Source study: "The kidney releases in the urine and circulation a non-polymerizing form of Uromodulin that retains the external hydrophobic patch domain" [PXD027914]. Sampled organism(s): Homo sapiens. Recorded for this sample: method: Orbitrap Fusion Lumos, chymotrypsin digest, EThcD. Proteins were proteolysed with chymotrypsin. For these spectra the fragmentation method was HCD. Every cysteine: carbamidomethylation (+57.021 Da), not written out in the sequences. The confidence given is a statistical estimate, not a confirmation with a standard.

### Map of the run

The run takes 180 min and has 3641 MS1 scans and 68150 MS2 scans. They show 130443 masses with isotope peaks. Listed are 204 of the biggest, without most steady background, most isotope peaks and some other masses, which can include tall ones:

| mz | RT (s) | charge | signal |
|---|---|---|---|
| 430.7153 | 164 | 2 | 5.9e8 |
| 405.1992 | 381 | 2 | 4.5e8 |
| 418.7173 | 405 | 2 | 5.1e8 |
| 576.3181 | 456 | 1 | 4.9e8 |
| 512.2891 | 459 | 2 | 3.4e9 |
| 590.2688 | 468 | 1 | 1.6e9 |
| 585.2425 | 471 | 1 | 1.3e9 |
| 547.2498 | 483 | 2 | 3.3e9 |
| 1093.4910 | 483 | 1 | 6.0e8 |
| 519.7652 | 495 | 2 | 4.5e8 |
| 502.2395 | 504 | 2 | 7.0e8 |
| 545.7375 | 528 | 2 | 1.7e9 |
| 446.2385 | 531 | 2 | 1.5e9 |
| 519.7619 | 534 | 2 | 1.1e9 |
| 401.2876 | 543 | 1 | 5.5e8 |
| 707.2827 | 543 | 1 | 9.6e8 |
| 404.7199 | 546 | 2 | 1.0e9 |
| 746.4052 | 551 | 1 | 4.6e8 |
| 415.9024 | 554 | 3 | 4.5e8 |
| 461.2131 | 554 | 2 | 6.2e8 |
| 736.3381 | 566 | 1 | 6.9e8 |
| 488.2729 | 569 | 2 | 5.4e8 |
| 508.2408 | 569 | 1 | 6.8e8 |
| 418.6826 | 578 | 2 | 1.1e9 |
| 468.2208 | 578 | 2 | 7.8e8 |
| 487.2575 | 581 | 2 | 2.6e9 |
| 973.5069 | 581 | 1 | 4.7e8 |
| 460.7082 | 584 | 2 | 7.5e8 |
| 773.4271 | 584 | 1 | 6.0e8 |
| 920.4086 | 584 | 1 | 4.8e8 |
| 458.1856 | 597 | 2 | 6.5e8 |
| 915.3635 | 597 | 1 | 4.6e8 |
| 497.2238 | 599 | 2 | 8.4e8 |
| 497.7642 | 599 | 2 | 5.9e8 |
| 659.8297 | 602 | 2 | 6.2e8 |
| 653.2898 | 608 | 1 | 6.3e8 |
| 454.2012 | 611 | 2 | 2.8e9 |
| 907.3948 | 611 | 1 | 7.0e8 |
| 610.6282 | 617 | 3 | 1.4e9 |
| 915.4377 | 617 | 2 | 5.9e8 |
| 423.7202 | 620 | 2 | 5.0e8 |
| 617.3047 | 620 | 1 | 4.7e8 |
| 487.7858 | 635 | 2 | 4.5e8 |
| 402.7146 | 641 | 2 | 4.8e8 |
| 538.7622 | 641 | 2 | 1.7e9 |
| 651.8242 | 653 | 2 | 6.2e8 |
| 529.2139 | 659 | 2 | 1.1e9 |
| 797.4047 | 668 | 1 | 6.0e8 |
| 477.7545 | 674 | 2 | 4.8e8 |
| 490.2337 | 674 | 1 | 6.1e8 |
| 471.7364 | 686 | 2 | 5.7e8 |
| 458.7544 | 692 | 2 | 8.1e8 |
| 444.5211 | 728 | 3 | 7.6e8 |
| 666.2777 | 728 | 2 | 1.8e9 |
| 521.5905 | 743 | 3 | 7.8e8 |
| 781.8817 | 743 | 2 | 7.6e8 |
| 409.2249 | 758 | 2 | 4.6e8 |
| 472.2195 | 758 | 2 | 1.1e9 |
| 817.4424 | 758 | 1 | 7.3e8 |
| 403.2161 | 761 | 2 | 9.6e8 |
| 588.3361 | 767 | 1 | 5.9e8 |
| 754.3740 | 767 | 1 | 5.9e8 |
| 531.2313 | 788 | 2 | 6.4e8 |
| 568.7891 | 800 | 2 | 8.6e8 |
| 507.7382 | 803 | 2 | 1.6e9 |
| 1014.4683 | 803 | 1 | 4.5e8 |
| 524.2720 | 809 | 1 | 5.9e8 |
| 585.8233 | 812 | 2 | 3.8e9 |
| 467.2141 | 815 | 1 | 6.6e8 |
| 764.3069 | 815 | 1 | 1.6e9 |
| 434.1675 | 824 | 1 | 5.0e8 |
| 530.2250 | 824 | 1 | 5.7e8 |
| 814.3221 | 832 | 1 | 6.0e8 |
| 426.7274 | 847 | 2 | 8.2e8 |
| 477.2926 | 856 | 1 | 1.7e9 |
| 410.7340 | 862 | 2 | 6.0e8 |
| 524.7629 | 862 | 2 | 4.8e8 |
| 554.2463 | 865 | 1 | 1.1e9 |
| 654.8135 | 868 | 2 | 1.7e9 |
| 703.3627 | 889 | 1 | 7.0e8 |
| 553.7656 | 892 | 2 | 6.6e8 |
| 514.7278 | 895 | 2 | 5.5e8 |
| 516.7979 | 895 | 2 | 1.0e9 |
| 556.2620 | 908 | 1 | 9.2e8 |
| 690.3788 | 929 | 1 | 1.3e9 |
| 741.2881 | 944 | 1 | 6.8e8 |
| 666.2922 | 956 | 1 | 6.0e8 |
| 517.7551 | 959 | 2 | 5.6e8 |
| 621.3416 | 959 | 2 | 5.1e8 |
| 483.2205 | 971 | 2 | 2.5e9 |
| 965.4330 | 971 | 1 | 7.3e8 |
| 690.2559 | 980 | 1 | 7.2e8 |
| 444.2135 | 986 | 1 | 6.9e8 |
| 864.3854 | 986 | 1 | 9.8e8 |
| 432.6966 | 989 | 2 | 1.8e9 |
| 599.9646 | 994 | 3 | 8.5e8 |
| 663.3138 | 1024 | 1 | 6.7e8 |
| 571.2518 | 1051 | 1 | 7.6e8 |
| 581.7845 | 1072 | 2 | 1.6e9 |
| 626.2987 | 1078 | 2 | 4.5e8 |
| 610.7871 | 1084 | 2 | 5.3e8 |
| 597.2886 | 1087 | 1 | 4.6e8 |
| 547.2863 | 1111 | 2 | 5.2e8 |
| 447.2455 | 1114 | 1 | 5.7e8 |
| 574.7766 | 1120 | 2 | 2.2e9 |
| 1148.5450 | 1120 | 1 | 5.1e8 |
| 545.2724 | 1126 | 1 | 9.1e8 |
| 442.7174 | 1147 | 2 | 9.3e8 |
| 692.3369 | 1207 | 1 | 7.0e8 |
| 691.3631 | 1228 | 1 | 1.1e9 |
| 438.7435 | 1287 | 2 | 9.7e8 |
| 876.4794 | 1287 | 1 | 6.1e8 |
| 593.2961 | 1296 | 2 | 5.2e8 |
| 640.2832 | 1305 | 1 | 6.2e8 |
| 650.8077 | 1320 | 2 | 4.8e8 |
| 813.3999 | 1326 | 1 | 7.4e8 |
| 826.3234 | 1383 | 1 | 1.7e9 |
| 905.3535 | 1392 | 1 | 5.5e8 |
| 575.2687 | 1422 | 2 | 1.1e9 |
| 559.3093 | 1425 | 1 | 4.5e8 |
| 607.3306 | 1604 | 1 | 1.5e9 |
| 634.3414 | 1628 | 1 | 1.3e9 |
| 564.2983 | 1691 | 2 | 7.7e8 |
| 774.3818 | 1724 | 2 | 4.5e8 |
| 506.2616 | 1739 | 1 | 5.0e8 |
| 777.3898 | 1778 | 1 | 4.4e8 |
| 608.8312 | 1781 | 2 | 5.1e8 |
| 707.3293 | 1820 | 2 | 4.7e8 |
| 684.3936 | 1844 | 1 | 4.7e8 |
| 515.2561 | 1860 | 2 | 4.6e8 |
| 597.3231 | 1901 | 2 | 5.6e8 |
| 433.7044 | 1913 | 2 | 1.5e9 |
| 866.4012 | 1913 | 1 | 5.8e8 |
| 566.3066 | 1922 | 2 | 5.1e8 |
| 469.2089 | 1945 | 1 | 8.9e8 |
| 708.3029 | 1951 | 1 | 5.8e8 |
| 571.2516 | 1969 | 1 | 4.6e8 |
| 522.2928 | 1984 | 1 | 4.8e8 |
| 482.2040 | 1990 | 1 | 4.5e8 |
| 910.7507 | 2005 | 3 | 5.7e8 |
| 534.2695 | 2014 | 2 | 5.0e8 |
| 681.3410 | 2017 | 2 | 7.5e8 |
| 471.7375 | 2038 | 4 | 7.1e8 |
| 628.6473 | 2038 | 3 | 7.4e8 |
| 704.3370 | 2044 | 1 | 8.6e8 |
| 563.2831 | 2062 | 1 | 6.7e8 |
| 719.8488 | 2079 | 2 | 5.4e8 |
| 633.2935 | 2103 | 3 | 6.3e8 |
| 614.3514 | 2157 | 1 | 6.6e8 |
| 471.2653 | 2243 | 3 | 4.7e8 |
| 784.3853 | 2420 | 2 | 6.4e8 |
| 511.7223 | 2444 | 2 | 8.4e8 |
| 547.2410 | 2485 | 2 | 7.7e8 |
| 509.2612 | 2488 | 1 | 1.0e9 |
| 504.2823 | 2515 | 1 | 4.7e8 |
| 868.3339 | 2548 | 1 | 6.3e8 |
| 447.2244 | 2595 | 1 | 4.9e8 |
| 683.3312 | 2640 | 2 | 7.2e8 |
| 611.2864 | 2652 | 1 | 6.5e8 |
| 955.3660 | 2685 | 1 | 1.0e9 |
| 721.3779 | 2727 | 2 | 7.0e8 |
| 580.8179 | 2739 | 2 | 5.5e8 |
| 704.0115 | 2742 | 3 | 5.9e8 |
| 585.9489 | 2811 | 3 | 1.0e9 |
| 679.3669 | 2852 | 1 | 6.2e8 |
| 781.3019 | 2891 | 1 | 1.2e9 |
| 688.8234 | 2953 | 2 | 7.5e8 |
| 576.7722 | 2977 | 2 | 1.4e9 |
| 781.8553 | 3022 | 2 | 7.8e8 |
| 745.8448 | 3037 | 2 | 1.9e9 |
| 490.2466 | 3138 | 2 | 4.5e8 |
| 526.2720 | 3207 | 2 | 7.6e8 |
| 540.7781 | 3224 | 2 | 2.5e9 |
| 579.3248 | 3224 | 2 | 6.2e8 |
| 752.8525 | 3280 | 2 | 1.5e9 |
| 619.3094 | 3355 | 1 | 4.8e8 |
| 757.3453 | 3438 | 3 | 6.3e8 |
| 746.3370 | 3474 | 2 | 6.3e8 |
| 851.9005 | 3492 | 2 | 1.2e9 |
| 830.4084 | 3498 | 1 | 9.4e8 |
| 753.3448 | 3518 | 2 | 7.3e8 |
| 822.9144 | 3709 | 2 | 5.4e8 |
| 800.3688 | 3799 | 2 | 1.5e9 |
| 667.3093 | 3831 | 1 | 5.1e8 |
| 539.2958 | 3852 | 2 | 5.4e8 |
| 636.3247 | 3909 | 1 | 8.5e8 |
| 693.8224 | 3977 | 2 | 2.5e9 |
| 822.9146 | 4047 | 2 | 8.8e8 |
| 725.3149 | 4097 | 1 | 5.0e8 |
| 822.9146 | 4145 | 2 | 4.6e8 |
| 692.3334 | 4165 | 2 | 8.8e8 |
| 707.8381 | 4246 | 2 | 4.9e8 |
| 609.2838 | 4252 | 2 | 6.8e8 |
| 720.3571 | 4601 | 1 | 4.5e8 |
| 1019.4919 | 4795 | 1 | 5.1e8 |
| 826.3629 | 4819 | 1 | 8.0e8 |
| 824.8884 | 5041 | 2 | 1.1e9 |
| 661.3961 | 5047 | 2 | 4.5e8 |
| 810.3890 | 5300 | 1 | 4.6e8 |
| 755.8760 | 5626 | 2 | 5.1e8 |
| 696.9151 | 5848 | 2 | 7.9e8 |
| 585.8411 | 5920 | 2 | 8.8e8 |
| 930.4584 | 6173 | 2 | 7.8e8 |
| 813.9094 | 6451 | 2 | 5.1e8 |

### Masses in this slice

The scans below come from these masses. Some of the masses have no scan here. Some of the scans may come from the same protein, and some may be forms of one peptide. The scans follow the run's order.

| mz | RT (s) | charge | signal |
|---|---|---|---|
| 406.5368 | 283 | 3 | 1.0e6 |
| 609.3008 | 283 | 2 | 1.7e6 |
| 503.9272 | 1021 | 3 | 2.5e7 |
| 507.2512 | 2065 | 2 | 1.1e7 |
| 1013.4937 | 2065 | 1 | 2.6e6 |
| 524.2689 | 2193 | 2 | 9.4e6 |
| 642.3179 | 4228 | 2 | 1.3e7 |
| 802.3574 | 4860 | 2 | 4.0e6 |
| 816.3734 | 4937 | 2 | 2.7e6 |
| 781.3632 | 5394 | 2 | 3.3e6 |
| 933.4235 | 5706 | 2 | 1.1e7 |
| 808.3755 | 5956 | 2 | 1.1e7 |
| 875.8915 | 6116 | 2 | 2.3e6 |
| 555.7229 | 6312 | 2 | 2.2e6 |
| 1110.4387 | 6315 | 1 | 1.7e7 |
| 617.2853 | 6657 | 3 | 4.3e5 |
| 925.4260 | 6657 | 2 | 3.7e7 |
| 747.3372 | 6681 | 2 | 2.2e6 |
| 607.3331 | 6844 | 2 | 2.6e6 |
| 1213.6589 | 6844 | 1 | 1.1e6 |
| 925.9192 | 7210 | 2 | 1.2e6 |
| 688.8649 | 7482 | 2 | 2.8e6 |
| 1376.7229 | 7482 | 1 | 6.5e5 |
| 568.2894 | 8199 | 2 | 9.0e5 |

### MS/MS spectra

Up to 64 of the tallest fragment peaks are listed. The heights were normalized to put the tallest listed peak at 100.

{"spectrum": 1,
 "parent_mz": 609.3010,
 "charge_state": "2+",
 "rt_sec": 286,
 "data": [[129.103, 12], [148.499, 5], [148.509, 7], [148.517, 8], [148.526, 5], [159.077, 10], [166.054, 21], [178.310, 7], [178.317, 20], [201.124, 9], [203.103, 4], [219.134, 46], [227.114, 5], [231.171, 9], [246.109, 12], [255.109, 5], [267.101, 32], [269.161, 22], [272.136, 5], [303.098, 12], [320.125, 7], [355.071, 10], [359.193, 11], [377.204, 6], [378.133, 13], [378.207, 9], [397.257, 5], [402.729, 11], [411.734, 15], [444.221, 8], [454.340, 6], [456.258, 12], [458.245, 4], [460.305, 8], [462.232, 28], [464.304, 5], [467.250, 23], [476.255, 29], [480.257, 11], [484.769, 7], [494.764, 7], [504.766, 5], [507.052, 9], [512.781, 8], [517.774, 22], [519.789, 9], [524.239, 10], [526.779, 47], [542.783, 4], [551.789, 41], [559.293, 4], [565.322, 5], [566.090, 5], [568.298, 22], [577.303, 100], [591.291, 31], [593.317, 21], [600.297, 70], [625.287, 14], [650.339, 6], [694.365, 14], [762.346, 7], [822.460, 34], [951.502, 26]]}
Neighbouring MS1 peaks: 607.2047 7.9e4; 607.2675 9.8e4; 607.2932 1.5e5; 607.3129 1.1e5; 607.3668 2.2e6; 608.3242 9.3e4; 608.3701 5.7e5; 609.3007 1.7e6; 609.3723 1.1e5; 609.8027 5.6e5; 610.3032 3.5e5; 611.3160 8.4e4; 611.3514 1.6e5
Best match: DRIAHTKETM[Oxidation]
ID confidence: confident
Also possible: -
From: Beta-1,4-galactosyltransferase 1 (B4GALT1, P15291)
Interpreted peaks: 166.05: y1, 267.10: y2, 524.24: y4, 625.29: y5, 762.35: y6, 551.79: y9++, 272.14: b2, 456.26: b4, 593.32: b5, 694.37: b6, 822.46: b7, 411.73: b7++, 951.50: b8, 476.26: b8++, 526.78: b9++, 203.10: y2-CH4SO, 378.13: y3-H2O, 519.79: y9-CH4SO++, 542.78: y9-H2O++, 255.11: b2-NH3, 402.73: b7-H2O++, 467.25: b8-H2O++, 517.77: b9-H2O++, 565.32: a5, 577.30: parent-CH4SO++, 600.30: parent-H2O++, 359.19: internal TKE

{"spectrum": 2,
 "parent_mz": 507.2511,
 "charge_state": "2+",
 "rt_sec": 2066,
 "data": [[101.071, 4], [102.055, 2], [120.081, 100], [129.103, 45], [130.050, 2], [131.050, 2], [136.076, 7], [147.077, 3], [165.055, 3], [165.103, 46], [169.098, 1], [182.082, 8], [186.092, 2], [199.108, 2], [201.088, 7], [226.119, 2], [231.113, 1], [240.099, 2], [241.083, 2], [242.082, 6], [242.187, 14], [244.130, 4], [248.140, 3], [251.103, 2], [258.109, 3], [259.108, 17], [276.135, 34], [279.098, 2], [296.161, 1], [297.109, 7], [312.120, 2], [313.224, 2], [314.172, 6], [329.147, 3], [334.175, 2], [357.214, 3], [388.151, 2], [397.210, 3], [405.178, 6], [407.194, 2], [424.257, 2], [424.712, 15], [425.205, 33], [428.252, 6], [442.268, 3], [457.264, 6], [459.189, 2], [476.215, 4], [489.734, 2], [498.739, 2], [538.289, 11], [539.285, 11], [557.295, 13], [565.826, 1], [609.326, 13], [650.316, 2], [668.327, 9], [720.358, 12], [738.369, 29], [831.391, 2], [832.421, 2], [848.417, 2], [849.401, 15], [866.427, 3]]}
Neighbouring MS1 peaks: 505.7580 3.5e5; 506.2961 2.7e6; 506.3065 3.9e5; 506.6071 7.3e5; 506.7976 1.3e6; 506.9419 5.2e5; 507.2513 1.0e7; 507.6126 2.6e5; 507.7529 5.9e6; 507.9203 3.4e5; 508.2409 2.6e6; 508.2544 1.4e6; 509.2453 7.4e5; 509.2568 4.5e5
Best match: FQEALKDY
ID confidence: confident
Also possible: -
From: Beta-1,4-galactosyltransferase 1 (B4GALT1, P15291)
Interpreted peaks: 182.08: y1, 297.11: y2, 425.21: y3, 538.29: y4, 609.33: y5, 738.37: y6, 866.43: y7, 276.14: b2, 405.18: b3, 476.22: b4, 832.42: b7, 279.10: y2-H2O, 407.19: y3-H2O, 296.16: y5-H2O++, 720.36: y6-H2O, 848.42: y7-H2O, 849.40: y7-NH3, 424.71: y7-H2O++, 259.11: b2-NH3, 388.15: b3-NH3, 459.19: b4-NH3, 248.14: a2, 498.74: parent-NH3++, 201.09: internal EA, 240.10: internal QE-H2O, 242.19: internal LK, 244.13: internal KD, 258.11: internal QE, 313.22: internal ALK, 314.17: internal EAL, 329.15: internal QEA, 357.21: internal LKD, 428.25: internal ALKD, 442.27: internal EALK, 101.07: Imm-Q, 102.06: Imm-E, 120.08: Imm-F, 136.08: Imm-Y

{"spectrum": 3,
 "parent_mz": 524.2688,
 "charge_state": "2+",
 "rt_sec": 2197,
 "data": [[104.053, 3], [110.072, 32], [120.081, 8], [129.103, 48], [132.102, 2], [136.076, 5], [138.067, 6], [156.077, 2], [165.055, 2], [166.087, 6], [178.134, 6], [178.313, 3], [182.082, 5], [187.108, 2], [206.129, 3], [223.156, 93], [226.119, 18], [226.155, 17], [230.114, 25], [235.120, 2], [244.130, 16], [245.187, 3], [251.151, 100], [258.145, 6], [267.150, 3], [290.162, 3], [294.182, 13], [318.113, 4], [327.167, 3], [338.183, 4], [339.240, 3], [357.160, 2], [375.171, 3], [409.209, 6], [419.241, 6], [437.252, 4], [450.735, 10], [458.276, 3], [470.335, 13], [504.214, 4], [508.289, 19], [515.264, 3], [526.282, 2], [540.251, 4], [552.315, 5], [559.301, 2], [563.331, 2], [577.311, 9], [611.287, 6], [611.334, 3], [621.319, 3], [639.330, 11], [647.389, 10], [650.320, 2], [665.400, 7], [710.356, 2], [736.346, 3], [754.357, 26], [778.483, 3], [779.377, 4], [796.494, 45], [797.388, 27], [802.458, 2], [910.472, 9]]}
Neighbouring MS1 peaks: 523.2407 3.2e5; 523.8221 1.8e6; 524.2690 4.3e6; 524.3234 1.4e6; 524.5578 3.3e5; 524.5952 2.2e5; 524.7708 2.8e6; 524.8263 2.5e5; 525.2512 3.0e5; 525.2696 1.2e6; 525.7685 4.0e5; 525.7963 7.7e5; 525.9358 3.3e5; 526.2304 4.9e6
Best match: HISVAMDKF
ID confidence: confident
Also possible: -
From: Beta-1,4-galactosyltransferase 1 (B4GALT1, P15291)
Interpreted peaks: 166.09: y1, 294.18: y2, 409.21: y3, 540.25: y4, 611.29: y5, 710.36: y6, 797.39: y7, 910.47: y8, 251.15: b2, 338.18: b3, 437.25: b4, 508.29: b5, 639.33: b6, 754.36: b7, 779.38: y7-H2O, 419.24: b4-H2O, 621.32: b6-H2O, 736.35: b7-H2O, 223.16: a2, 611.33: a6, 515.26: parent-H2O++, 187.11: internal SV, 244.13: internal DK, 258.15: internal SVA, 318.11: internal AMD, 375.17: internal MDK, 104.05: Imm-M, 110.07: Imm-H, 120.08: Imm-F

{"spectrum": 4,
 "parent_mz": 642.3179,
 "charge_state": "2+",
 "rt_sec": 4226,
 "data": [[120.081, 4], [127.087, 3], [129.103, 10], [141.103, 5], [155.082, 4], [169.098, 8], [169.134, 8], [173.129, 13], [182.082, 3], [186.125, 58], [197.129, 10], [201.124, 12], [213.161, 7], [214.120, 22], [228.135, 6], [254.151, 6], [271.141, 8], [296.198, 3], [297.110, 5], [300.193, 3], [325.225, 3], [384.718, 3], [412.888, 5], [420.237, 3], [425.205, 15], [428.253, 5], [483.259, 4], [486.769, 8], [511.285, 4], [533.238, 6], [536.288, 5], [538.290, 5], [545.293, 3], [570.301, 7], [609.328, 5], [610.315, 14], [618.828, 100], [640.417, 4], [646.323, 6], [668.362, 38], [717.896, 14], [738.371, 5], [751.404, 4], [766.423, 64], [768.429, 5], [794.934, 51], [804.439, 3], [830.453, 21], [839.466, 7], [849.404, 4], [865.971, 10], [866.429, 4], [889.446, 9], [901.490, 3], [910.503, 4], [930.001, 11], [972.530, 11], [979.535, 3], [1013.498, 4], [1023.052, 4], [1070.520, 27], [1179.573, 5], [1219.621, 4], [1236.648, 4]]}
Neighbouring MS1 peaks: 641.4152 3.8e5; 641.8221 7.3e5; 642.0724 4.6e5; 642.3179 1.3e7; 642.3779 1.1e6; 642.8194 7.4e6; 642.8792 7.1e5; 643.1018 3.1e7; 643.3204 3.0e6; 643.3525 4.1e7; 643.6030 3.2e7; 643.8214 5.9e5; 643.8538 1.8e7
Against scan 2, this peptide measures about 270.13 Da heavier. Recurring here: scan 2's y1, y2, y3, y4, y5, y6 and y7.
Best match: NVGFQEALKDY
ID confidence: confident
Also possible: -
From: Beta-1,4-galactosyltransferase 1 (B4GALT1, P15291)
Interpreted peaks: 182.08: y1, 297.11: y2, 425.21: y3, 538.29: y4, 609.33: y5, 738.37: y6, 866.43: y7, 1013.50: y8, 1070.52: y9, 214.12: b2, 271.14: b3, 849.40: y7-NH3, 186.13: a2, 428.25: internal ALKD, 120.08: Imm-F

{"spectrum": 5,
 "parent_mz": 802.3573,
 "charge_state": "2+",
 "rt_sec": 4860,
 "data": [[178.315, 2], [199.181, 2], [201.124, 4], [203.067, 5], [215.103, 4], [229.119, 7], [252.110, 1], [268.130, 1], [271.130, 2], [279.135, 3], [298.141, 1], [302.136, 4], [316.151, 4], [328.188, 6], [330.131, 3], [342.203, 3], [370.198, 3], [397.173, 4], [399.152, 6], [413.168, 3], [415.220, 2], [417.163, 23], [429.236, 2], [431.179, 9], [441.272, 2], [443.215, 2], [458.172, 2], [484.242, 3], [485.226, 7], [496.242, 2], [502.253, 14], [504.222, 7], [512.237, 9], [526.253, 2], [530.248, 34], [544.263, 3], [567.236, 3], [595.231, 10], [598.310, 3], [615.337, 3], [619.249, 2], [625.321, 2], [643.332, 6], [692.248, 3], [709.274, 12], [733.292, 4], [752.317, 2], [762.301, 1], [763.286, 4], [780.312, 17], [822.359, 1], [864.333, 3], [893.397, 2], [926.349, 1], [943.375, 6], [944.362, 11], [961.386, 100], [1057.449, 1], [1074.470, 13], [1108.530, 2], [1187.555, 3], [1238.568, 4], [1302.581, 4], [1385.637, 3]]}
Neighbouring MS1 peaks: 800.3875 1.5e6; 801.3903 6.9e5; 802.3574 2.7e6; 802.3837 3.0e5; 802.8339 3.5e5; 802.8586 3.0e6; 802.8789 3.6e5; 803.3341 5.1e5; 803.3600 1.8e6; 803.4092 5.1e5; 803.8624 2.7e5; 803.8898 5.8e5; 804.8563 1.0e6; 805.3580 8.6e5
Best match: SDVDLIPMNDHNAY
ID confidence: confident
Also possible: -
From: Beta-1,4-galactosyltransferase 1 (B4GALT1, P15291)
Interpreted peaks: 504.22: y4, 619.25: y5, 733.29: y6, 864.33: y7, 961.39: y8, 1074.47: y9, 1187.56: y10, 1302.58: y11, 203.07: b2, 302.14: b3, 417.16: b4, 530.25: b5, 643.33: b6, 943.38: y8-H2O, 944.36: y8-NH3, 1057.45: y9-NH3, 399.15: b4-H2O, 512.24: b5-H2O, 625.32: b6-H2O, 502.25: a5, 615.34: a6, 201.12: internal DL-CO, 215.10: internal DV, 229.12: internal DL, 252.11: internal HN, 328.19: internal VDL, 330.13: internal DVD, 342.20: internal DLI, 441.27: internal VDLI, 443.22: internal DVDL, 458.17: internal PMND, 595.23: internal PMNDH, 709.27: internal PMNDHN

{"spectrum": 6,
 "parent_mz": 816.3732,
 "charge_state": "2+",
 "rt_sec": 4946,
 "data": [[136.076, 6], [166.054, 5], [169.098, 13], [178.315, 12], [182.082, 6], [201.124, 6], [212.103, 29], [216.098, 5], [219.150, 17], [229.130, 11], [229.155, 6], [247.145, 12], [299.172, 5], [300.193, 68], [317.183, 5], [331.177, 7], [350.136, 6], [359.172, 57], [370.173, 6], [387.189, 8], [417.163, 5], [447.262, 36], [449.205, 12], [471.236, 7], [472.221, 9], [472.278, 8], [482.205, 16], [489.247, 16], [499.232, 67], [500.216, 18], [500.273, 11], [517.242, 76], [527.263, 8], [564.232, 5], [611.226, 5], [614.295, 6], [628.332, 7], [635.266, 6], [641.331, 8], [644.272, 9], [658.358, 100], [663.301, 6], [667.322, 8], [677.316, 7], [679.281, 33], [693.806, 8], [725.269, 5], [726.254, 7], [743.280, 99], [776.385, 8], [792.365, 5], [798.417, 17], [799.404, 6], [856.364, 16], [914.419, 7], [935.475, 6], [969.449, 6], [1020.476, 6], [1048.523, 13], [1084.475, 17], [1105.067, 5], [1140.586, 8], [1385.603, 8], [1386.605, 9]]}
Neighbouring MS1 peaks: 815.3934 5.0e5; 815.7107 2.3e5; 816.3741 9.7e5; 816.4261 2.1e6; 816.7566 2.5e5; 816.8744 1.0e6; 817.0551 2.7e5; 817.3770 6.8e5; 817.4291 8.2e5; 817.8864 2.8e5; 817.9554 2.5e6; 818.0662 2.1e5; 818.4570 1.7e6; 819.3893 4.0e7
Best match: VFSDVDLIPM[Oxidation]NDHN
ID confidence: fairly confident
Also possible: -
From: Beta-1,4-galactosyltransferase 1 (B4GALT1, P15291)
Interpreted peaks: 743.28: y6, 856.36: y7, 969.45: y8, 1084.48: y9, 1385.60: y12, 247.15: b2, 449.21: b4, 663.30: b6, 776.39: b7, 679.28: y6-CH4SO, 725.27: y6-H2O, 726.25: y6-NH3, 792.37: y7-CH4SO, 1020.48: y9-CH4SO, 219.15: a2, 350.14: internal FSD, 417.16: internal SDVD, 472.22: internal IPM[Oxidation]N, 611.23: internal PM[Oxidation]NDH, 1386.61: y12 isotope

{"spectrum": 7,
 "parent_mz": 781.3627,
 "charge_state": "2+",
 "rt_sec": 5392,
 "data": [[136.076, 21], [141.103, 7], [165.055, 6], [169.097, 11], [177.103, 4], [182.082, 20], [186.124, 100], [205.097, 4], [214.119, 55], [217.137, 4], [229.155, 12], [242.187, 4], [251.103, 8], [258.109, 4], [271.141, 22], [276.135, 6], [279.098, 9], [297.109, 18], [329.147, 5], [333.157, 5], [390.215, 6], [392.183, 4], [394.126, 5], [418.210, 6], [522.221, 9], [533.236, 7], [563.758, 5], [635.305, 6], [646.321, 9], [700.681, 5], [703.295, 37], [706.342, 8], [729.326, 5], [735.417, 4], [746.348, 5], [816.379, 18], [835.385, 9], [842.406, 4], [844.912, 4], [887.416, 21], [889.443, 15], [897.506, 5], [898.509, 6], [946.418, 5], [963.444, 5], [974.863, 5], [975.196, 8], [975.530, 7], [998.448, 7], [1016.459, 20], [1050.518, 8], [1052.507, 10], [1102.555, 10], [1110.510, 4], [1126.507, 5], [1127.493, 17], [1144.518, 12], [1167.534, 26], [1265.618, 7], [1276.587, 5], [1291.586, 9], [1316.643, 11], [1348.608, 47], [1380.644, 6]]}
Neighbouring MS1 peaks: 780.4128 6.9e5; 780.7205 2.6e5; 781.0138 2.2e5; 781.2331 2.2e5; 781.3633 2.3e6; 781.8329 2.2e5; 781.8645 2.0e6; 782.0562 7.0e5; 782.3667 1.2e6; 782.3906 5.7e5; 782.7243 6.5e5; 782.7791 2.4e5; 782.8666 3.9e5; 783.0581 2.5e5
Against scan 4, the neutral mass is about 278.09 Da heavier. The peaks in common include that scan's b2, b3, y1 and y2. Moved by the same mass: that scan's y3 to 703.30 (y5 here), y4 to 816.38 (y6 here), y5 to 887.42 (y7 here), y6 to 1016.46 (y8 here), y7 to 1144.52 (y9 here).
Best match: NVGFQEALKDYDY
ID confidence: confident
Also possible: -
From: Beta-1,4-galactosyltransferase 1 (B4GALT1, P15291)
Interpreted peaks: 182.08: y1, 297.11: y2, 703.30: y5, 816.38: y6, 887.42: y7, 1016.46: y8, 1144.52: y9, 1291.59: y10, 1348.61: y11, 214.12: b2, 271.14: b3, 418.21: b4, 746.35: b7, 1102.56: b10, 1265.62: b11, 1380.64: b12, 279.10: y2-H2O, 998.45: y8-H2O, 1126.51: y9-H2O, 1127.49: y9-NH3, 563.76: y9-H2O++, 729.33: b7-NH3, 842.41: b8-NH3, 186.12: a2, 390.22: a4, 177.10: internal GF-CO, 205.10: internal GF, 242.19: internal LK, 258.11: internal QE, 276.14: internal FQ, 329.15: internal QEA, 333.16: internal GFQ, 394.13: internal DYD, 522.22: internal KDYD, 136.08: Imm-Y

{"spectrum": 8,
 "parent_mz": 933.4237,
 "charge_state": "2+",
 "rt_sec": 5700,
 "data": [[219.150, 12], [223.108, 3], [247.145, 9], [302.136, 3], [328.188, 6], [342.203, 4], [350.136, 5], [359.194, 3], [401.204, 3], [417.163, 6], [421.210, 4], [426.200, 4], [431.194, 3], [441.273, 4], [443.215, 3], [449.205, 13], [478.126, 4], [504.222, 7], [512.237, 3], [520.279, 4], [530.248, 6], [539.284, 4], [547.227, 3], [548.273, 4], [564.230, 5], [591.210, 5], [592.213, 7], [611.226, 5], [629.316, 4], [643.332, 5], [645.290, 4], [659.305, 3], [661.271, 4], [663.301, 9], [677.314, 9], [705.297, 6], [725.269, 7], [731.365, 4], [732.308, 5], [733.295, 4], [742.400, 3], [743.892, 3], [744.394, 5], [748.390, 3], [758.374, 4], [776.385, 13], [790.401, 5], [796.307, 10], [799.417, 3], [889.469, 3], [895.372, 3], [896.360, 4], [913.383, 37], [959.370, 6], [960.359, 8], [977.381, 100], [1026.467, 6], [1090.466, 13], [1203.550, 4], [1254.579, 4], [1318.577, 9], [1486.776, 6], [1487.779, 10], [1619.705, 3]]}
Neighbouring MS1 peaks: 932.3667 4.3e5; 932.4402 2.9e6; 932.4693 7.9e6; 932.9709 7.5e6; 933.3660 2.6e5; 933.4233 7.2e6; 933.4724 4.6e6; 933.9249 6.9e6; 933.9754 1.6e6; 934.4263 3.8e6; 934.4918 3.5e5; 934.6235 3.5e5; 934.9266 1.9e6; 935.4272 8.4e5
Compared with scan 6, this peptide measures about 234.10 Da heavier. The peaks in common include scan 6's b2, b4, b6 and b7. Shifted by that mass: that scan's y6 to 977.38 (y8 here), y7 to 1090.47 (y9 here), y8 to 1203.55 (y10 here), y9 to 1318.58 (y11 here), y12 to 1619.71 (y14 here).
Best match: VFSDVDLIPM[Oxidation]NDHNAY
ID confidence: confident
Also possible: -
From: Beta-1,4-galactosyltransferase 1 (B4GALT1, P15291)
Interpreted peaks: 504.22: y4, 733.30: y6, 977.38: y8, 1090.47: y9, 1203.55: y10, 1318.58: y11, 1619.71: y14, 247.15: b2, 449.21: b4, 548.27: b5, 663.30: b6, 776.39: b7, 889.47: b8, 350.14: y3-NH3, 913.38: y8-CH4SO, 959.37: y8-H2O, 960.36: y8-NH3, 1026.47: y9-CH4SO, 1254.58: y11-CH4SO, 431.19: b4-H2O, 645.29: b6-H2O, 758.37: b7-H2O, 219.15: a2, 421.21: a4, 520.28: a5, 748.39: a7, 302.14: internal SDV, 328.19: internal VDL, 342.20: internal DLI, 417.16: internal SDVD, 441.27: internal VDLI, 443.22: internal DVDL, 611.23: internal PM[Oxidation]NDH, 725.27: internal PM[Oxidation]NDHN

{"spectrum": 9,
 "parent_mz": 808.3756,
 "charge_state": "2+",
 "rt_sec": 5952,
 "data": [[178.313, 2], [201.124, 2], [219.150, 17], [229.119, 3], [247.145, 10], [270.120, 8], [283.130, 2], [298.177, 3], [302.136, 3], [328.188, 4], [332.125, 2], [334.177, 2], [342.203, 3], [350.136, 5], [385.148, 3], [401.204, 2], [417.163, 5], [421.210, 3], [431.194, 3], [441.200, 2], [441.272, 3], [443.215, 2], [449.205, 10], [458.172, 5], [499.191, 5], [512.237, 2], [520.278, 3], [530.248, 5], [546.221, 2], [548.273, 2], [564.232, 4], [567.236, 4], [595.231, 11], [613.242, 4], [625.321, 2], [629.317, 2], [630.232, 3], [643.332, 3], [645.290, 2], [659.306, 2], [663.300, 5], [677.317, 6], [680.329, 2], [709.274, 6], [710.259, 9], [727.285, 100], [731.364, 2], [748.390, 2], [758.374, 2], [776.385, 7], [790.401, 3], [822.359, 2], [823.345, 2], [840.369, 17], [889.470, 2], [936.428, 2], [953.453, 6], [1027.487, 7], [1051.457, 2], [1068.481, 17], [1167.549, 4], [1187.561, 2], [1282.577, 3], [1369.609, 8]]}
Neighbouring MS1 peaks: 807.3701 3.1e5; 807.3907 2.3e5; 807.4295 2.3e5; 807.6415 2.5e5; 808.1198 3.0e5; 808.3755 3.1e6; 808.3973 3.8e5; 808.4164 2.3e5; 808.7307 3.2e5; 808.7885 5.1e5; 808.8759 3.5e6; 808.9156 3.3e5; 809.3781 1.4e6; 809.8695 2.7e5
Compared with scan 6, this peptide measures about 16.00 Da lighter. The peaks in common include scan 6's b2, b4, b6 and b7. Shifted by that mass: that scan's y6 to 727.29, y7 to 840.37, y8 to 953.45, y9 to 1068.48, y12 to 1369.61.
Best match: VFSDVDLIPMNDHN
ID confidence: confident
Also possible: -
From: Beta-1,4-galactosyltransferase 1 (B4GALT1, P15291)
Interpreted peaks: 270.12: y2, 385.15: y3, 499.19: y4, 630.23: y5, 727.29: y6, 840.37: y7, 953.45: y8, 1068.48: y9, 1167.55: y10, 1282.58: y11, 1369.61: y12, 247.15: b2, 334.18: b3, 449.21: b4, 548.27: b5, 663.30: b6, 776.39: b7, 889.47: b8, 709.27: y6-H2O, 710.26: y6-NH3, 822.36: y7-H2O, 823.35: y7-NH3, 936.43: y8-NH3, 1051.46: y9-NH3, 431.19: b4-H2O, 645.29: b6-H2O, 758.37: b7-H2O, 219.15: a2, 421.21: a4, 520.28: a5, 748.39: a7, 201.12: internal DL-CO, 229.12: internal DL, 302.14: internal SDV, 328.19: internal VDL, 332.13: internal FSD-H2O, 342.20: internal DLI, 350.14: internal FSD, 417.16: internal SDVD, 441.27: internal VDLI, 443.22: internal DVDL, 458.17: internal PMND, 595.23: internal PMNDH

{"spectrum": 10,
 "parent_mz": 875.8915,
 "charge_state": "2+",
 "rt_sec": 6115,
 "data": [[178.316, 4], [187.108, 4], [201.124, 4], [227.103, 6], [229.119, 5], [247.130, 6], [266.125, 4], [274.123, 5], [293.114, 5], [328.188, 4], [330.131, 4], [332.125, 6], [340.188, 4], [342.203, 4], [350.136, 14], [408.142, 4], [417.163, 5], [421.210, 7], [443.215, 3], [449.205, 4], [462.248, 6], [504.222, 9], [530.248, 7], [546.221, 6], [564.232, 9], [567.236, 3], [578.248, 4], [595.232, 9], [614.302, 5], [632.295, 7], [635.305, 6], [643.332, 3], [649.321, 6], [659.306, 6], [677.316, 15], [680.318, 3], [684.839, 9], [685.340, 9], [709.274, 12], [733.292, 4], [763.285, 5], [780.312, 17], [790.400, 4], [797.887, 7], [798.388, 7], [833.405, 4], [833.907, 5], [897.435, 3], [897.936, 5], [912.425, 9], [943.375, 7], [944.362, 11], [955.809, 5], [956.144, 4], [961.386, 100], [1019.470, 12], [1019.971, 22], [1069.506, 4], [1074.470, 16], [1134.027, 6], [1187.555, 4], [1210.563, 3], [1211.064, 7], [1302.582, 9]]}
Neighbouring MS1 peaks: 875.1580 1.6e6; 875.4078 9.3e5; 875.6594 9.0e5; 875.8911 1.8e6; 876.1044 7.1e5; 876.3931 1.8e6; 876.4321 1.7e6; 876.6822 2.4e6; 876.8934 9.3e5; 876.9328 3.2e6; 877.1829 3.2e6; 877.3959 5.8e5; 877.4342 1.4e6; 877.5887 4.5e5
Relative to scan 5, the neutral mass is about 147.07 Da heavier. The peaks in common include scan 5's y4, y6, y8, y9, y10 and y11. Moved by the same mass: scan 5's b2 to 350.14 (b3 here), b3 to 449.21 (b4 here), b4 to 564.23 (b5 here), b5 to 677.32 (b6 here), b6 to 790.40 (b7 here).
Best match: FSDVDLIPMNDHNAY
ID confidence: confident
Also possible: -
From: Beta-1,4-galactosyltransferase 1 (B4GALT1, P15291)
Interpreted peaks: 504.22: y4, 733.29: y6, 961.39: y8, 1074.47: y9, 1187.56: y10, 1302.58: y11, 350.14: b3, 449.21: b4, 564.23: b5, 677.32: b6, 790.40: b7, 943.38: y8-H2O, 944.36: y8-NH3, 332.13: b3-H2O, 546.22: b5-H2O, 659.31: b6-H2O, 421.21: a4, 649.32: a6, 201.12: internal DL-CO, 229.12: internal DL, 328.19: internal VDL, 330.13: internal DVD, 342.20: internal DLI, 417.16: internal SDVD, 443.22: internal DVDL, 595.23: internal PMNDH, 709.27: internal PMNDHN

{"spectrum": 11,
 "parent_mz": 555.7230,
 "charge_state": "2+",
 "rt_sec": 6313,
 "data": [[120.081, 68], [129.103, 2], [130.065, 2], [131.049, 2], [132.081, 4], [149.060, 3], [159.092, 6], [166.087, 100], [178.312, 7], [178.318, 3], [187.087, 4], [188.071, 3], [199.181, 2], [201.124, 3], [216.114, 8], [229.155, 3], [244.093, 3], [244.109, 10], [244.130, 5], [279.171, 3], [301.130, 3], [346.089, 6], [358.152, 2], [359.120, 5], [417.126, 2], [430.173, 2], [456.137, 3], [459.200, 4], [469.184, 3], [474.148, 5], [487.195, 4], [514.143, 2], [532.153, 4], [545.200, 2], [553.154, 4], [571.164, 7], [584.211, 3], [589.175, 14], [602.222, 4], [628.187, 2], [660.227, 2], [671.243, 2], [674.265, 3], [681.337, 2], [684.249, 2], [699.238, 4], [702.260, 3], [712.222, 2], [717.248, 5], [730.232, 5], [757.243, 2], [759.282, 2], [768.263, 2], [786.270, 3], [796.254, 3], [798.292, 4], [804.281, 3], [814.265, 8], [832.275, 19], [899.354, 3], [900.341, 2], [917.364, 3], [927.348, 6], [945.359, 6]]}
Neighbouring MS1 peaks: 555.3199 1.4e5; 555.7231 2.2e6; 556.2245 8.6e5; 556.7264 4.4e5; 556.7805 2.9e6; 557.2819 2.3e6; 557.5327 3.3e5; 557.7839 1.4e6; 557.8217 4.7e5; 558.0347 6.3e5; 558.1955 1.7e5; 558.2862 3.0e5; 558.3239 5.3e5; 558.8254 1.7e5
Best match: GWGGEDDDIF
ID confidence: confident
Also possible: -
From: Beta-1,4-galactosyltransferase 1 (B4GALT1, P15291) (or a close relative)
Interpreted peaks: 166.09: y1, 279.17: y2, 244.11: b2, 301.13: b3, 358.15: b4, 487.20: b5, 602.22: b6, 717.25: b7, 832.28: b8, 945.36: b9, 469.18: b5-H2O, 584.21: b6-H2O, 699.24: b7-H2O, 814.27: b8-H2O, 927.35: b9-H2O, 216.11: a2, 459.20: a5, 804.28: a8, 917.36: a9, 244.09: internal GGE, 346.09: internal DDD, 359.12: internal GGED, 417.13: internal GEDD, 430.17: internal WGGE, 120.08: Imm-F, 159.09: Imm-W

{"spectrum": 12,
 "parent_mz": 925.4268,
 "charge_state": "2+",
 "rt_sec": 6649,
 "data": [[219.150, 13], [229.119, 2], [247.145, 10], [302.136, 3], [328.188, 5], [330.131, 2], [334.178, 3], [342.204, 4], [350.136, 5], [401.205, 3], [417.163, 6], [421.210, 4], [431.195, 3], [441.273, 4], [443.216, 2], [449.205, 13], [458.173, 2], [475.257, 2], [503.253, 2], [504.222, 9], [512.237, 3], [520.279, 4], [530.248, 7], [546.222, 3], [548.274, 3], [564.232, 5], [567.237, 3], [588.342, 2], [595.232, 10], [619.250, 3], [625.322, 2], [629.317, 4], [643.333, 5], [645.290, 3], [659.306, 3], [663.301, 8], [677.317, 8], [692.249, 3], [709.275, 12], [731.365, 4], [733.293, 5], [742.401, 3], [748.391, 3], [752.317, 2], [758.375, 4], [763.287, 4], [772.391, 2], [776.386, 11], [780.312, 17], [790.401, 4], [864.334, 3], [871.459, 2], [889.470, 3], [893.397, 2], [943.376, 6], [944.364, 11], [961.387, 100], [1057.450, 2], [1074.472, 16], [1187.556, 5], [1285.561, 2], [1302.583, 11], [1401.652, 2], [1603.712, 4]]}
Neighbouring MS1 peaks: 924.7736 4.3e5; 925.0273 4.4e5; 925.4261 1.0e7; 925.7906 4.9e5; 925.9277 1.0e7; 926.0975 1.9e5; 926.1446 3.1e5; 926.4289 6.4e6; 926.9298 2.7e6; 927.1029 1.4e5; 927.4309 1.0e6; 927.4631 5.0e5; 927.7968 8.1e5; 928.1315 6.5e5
Against scan 8, this peptide measures about 15.99 Da lighter. Recurring here: that scan's b2, b4, b5, b6, b7, b8, y4 and y6. Shifted by that mass: scan 8's y8 to 961.39, y9 to 1074.47, y10 to 1187.56, y11 to 1302.58, y14 to 1603.71.
Best match: VFSDVDLIPMNDHNAY
ID confidence: confident
Also possible: -
From: Beta-1,4-galactosyltransferase 1 (B4GALT1, P15291)
Interpreted peaks: 504.22: y4, 619.25: y5, 733.29: y6, 864.33: y7, 961.39: y8, 1074.47: y9, 1187.56: y10, 1302.58: y11, 1401.65: y12, 1603.71: y14, 247.15: b2, 334.18: b3, 449.21: b4, 548.27: b5, 663.30: b6, 776.39: b7, 889.47: b8, 350.14: y3-NH3, 943.38: y8-H2O, 944.36: y8-NH3, 1057.45: y9-NH3, 1285.56: y11-NH3, 431.20: b4-H2O, 645.29: b6-H2O, 758.38: b7-H2O, 871.46: b8-H2O, 219.15: a2, 421.21: a4, 520.28: a5, 748.39: a7, 229.12: internal DL, 302.14: internal SDV, 328.19: internal VDL, 330.13: internal DVD, 342.20: internal DLI, 417.16: internal SDVD, 441.27: internal VDLI, 443.22: internal DVDL, 458.17: internal PMND, 595.23: internal PMNDH, 709.28: internal PMNDHN

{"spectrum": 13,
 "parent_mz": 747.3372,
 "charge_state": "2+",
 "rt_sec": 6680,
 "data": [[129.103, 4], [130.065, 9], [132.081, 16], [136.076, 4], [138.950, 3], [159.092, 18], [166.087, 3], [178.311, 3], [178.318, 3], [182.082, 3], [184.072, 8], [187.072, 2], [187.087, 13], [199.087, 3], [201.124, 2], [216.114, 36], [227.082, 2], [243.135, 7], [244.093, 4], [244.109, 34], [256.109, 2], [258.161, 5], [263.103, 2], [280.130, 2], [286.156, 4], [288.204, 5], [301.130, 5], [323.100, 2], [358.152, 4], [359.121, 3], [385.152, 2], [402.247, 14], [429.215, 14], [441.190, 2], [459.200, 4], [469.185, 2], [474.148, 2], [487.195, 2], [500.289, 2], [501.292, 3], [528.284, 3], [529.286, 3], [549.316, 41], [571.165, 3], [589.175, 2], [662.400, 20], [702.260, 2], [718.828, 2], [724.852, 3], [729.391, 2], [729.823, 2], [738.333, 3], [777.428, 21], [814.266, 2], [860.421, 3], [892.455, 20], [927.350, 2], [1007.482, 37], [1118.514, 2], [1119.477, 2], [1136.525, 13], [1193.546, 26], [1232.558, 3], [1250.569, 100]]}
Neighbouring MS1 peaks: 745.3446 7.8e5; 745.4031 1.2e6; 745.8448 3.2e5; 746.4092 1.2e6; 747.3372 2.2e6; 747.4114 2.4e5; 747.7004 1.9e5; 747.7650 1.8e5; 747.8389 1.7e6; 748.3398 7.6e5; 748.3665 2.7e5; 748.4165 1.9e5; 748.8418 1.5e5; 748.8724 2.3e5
Compared with scan 11, this peptide measures about 383.23 Da heavier. Recurring here: scan 11's b2, b3, b4 and b5. Shifted by that mass: scan 11's y1 to 549.32 (y4 here), y2 to 662.40 (y5 here).
Best match: GWGGEDDDIFNRL
ID confidence: fairly confident
Also possible: GWGGEDDDIFNRI, doubtful
From: Beta-1,4-galactosyltransferase 1 (B4GALT1, P15291) (or a close relative)
Interpreted peaks (best match): 288.20: y2, 402.25: y3, 549.32: y4, 662.40: y5, 777.43: y6, 892.46: y7, 1007.48: y8, 1136.53: y9, 1193.55: y10, 1250.57: y11, 718.83: y12++, 244.11: b2, 301.13: b3, 358.15: b4, 487.20: b5, 1118.51: y9-H2O, 1232.56: y11-H2O, 469.19: b5-H2O, 814.27: b8-H2O, 927.35: b9-H2O, 216.11: a2, 459.20: a5, 738.33: parent-H2O++, 187.07: internal GE, 244.09: internal GGE, 359.12: internal GGED, 159.09: Imm-W

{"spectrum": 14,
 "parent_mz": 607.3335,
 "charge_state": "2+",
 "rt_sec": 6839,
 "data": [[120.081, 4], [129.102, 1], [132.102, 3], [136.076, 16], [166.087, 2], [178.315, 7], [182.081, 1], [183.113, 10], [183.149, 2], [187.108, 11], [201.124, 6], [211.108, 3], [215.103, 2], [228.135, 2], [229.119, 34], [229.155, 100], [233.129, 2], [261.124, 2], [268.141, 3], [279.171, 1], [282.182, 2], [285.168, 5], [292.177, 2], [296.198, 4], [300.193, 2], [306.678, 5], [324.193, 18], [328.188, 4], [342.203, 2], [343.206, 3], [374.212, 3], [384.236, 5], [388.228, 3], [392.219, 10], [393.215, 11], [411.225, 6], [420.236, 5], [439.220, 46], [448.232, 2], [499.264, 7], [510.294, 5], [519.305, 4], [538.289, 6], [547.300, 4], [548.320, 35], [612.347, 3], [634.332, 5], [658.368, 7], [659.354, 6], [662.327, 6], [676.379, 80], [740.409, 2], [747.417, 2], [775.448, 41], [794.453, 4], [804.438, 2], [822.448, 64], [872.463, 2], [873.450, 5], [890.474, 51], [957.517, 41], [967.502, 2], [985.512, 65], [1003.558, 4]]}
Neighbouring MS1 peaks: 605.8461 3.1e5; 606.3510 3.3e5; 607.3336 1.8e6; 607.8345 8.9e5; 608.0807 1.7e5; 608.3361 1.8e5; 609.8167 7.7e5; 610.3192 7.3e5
Best match: [Gln->pyro-Glu]-QVLDVQRYPL
ID confidence: confident
Also possible: -
From: Beta-1,4-galactosyltransferase 1 (B4GALT1, P15291)
Interpreted peaks: 132.10: y1, 229.16: y2, 392.22: y3, 548.32: y4, 676.38: y5, 775.45: y6, 388.23: y6++, 890.47: y7, 1003.56: y8, 211.11: b2, 324.19: b3, 439.22: b4, 538.29: b5, 822.45: b7, 985.51: b8, 659.35: y5-NH3, 872.46: y7-H2O, 873.45: y7-NH3, 804.44: b7-H2O, 967.50: b8-H2O, 183.11: a2, 296.20: a3, 411.23: a4, 510.29: a5, 794.45: a7, 957.52: a8, 187.11: internal DV-CO, 201.12: internal LD-CO, 215.10: internal DV, 228.14: internal VQ, 229.12: internal LD, 233.13: internal YP-CO, 261.12: internal YP, 285.17: internal QR, 328.19: internal VLD, 384.24: internal VQR, 448.23: internal QRY, 499.26: internal DVQR, 547.30: internal VQRY, 136.08: Imm-Y

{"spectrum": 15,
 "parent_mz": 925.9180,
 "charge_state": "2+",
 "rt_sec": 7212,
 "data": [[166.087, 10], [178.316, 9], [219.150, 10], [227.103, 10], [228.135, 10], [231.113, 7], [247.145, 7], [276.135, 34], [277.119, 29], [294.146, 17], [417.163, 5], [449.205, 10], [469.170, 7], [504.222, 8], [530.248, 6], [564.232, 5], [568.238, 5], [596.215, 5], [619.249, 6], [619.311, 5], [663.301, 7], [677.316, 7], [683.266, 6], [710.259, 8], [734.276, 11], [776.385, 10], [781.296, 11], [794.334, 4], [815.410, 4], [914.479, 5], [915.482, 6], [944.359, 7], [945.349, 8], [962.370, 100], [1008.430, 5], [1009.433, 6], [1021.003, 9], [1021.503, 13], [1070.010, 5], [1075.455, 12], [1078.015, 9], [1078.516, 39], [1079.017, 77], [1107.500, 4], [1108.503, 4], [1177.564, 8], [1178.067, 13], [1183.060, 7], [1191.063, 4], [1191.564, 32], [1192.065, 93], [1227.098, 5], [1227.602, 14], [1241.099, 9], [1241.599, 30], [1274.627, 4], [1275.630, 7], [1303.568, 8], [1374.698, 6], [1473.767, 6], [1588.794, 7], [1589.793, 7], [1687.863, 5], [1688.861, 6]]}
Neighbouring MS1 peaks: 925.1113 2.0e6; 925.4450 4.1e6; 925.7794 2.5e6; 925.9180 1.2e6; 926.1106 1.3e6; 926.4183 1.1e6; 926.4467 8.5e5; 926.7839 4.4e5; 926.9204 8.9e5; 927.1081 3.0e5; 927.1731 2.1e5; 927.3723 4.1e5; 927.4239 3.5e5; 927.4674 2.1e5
Against scan 12, the neutral mass is about 0.98 Da heavier. Shared peaks include that scan's b2, b4, b6, b7, y4 and y5. Shifted by that mass: scan 12's y6 to 734.28, y8 to 962.37, y9 to 1075.46, y11 to 1303.57.
Best match: VFSDVDLIPMN[Deamidated]DHNAY
ID confidence: confident
Also possible: -
From: Beta-1,4-galactosyltransferase 1 (B4GALT1, P15291)
Interpreted peaks: 504.22: y4, 619.25: y5, 734.28: y6, 962.37: y8, 1075.46: y9, 1303.57: y11, 247.15: b2, 449.21: b4, 663.30: b6, 776.39: b7, 944.36: y8-H2O, 945.35: y8-NH3, 794.33: y14-NH3++, 219.15: a2, 417.16: internal SDVD, 596.22: internal PMN[Deamidated]DH, 710.26: internal PMN[Deamidated]DHN

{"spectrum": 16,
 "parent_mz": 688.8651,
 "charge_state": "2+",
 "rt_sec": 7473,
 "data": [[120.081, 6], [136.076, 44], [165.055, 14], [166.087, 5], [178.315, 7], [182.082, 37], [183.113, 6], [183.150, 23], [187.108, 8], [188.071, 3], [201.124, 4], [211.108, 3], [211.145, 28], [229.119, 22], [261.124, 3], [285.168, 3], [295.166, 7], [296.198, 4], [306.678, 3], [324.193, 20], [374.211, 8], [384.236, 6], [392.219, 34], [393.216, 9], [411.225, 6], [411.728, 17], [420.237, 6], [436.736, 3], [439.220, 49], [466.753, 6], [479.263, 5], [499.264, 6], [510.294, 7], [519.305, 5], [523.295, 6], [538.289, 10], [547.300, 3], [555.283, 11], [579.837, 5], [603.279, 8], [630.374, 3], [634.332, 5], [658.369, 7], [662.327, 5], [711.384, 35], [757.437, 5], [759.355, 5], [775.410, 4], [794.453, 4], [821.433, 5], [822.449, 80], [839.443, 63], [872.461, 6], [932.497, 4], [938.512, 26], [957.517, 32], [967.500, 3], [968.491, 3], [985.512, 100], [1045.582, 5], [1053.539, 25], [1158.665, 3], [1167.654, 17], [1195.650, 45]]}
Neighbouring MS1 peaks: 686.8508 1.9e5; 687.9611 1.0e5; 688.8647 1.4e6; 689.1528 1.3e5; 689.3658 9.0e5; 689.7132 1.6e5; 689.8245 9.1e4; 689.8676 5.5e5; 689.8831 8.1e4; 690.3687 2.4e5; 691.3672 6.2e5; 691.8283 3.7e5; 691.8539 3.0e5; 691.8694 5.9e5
Relative to scan 14, the neutral mass is about 163.06 Da heavier. Shared peaks include that scan's b2, b3, b4, b5, b7 and b8. Shifted by that mass: that scan's y1 to 295.17 (y2 here), y2 to 392.22 (y3 here), y3 to 555.28 (y4 here), y4 to 711.38 (y5 here), y5 to 839.44 (y6 here).
Best match: [Gln->pyro-Glu]-QVLDVQRYPLY
ID confidence: confident
Also possible: -
From: Beta-1,4-galactosyltransferase 1 (B4GALT1, P15291)
Interpreted peaks: 182.08: y1, 295.17: y2, 392.22: y3, 555.28: y4, 711.38: y5, 839.44: y6, 938.51: y7, 1053.54: y8, 211.11: b2, 324.19: b3, 439.22: b4, 538.29: b5, 822.45: b7, 411.73: b7++, 985.51: b8, 1195.65: b10, 374.21: y3-H2O, 967.50: b8-H2O, 968.49: b8-NH3, 183.11: a2, 296.20: a3, 411.23: a4, 510.29: a5, 794.45: a7, 957.52: a8, 1167.65: a10, 183.15: internal PL-CO, 201.12: internal LD-CO, 211.15: internal PL, 229.12: internal LD, 261.12: internal YP, 285.17: internal QR, 384.24: internal VQR, 499.26: internal DVQR, 547.30: internal VQRY, 136.08: Imm-Y

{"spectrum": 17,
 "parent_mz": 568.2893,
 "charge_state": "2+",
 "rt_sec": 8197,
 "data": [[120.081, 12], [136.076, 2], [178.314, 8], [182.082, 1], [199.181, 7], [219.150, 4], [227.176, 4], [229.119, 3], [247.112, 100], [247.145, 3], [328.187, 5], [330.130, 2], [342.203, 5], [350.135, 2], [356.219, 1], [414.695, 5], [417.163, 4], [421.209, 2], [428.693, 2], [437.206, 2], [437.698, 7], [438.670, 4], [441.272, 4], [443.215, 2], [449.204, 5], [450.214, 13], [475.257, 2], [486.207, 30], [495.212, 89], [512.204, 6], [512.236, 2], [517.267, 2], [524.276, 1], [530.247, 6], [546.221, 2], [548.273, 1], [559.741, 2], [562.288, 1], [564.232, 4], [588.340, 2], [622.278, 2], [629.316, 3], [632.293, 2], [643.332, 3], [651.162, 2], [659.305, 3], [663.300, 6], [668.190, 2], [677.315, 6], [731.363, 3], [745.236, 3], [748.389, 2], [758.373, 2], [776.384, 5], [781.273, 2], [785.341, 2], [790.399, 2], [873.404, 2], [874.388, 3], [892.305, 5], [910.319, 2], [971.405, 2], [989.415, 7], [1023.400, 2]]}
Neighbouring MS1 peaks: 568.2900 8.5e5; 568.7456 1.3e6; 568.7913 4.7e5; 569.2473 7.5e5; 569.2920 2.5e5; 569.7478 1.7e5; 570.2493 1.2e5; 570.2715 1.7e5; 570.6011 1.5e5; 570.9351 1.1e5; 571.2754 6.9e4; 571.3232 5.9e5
Compared with scan 9, the neutral mass is about 480.17 Da lighter. Shared peaks include scan 9's b2, b4, b5, b6 and b7. Shifted by that mass: scan 9's y6 to 247.11 (y2 here).
Best match: VFSDVDLIPM
ID confidence: confident
Also possible: -
From: Beta-1,4-galactosyltransferase 1 (B4GALT1, P15291)
Interpreted peaks: 247.11: y2, 247.15: b2, 449.20: b4, 548.27: b5, 663.30: b6, 776.38: b7, 758.37: b7-H2O, 219.15: a2, 421.21: a4, 748.39: a7, 328.19: internal VDL, 330.13: internal DVD, 342.20: internal DLI, 350.14: internal FSD, 417.16: internal SDVD, 441.27: internal VDLI, 443.22: internal DVDL, 120.08: Imm-F

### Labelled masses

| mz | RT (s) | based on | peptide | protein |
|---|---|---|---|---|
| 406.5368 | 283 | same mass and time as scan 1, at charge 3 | DRIAHTKETM[Oxidation] | B4GALT1 |
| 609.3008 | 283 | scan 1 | DRIAHTKETM[Oxidation] | B4GALT1 |
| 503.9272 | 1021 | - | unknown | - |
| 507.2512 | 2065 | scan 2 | FQEALKDY | B4GALT1 |
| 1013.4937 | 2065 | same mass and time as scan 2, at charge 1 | FQEALKDY | B4GALT1 |
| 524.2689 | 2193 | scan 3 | HISVAMDKF | B4GALT1 |
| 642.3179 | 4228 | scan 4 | NVGFQEALKDY | B4GALT1 |
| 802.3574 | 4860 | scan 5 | SDVDLIPMNDHNAY | B4GALT1 |
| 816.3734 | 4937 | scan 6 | VFSDVDLIPM[Oxidation]NDHN | B4GALT1 |
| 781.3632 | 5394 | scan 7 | NVGFQEALKDYDY | B4GALT1 |
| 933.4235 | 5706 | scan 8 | VFSDVDLIPM[Oxidation]NDHNAY | B4GALT1 |
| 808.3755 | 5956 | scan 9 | VFSDVDLIPMNDHN | B4GALT1 |
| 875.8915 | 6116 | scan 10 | FSDVDLIPMNDHNAY | B4GALT1 |
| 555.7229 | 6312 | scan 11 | GWGGEDDDIF | B4GALT1 (or a close relative) |
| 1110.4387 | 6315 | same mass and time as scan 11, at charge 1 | GWGGEDDDIF | B4GALT1 (or a close relative) |
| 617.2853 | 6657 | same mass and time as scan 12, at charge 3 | VFSDVDLIPMNDHNAY | B4GALT1 |
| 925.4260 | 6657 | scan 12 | VFSDVDLIPMNDHNAY | B4GALT1 |
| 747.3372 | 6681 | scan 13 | GWGGEDDDIFNRL | B4GALT1 (or a close relative) |
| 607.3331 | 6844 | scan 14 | [Gln->pyro-Glu]-QVLDVQRYPL | B4GALT1 |
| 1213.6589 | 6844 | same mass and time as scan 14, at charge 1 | [Gln->pyro-Glu]-QVLDVQRYPL | B4GALT1 |
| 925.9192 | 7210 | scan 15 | VFSDVDLIPMN[Deamidated]DHNAY | B4GALT1 |
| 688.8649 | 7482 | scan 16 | [Gln->pyro-Glu]-QVLDVQRYPLY | B4GALT1 |
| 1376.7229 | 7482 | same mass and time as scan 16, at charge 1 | [Gln->pyro-Glu]-QVLDVQRYPLY | B4GALT1 |
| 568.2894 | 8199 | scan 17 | VFSDVDLIPM | B4GALT1 |

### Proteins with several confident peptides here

- Scans 1, 2, 3, 4, 5, 6, 7, 8, 9, 10, 11, 12, 13, 14, 15, 16 and 17: 14 peptides of Beta-1,4-galactosyltransferase 1 (B4GALT1, P15291). These scans cover residues 229-241, 245-260, 268-276, 309-321, 357-366 and 377-387 of its 398 residues. 2 of the peptides could also come from a close relative.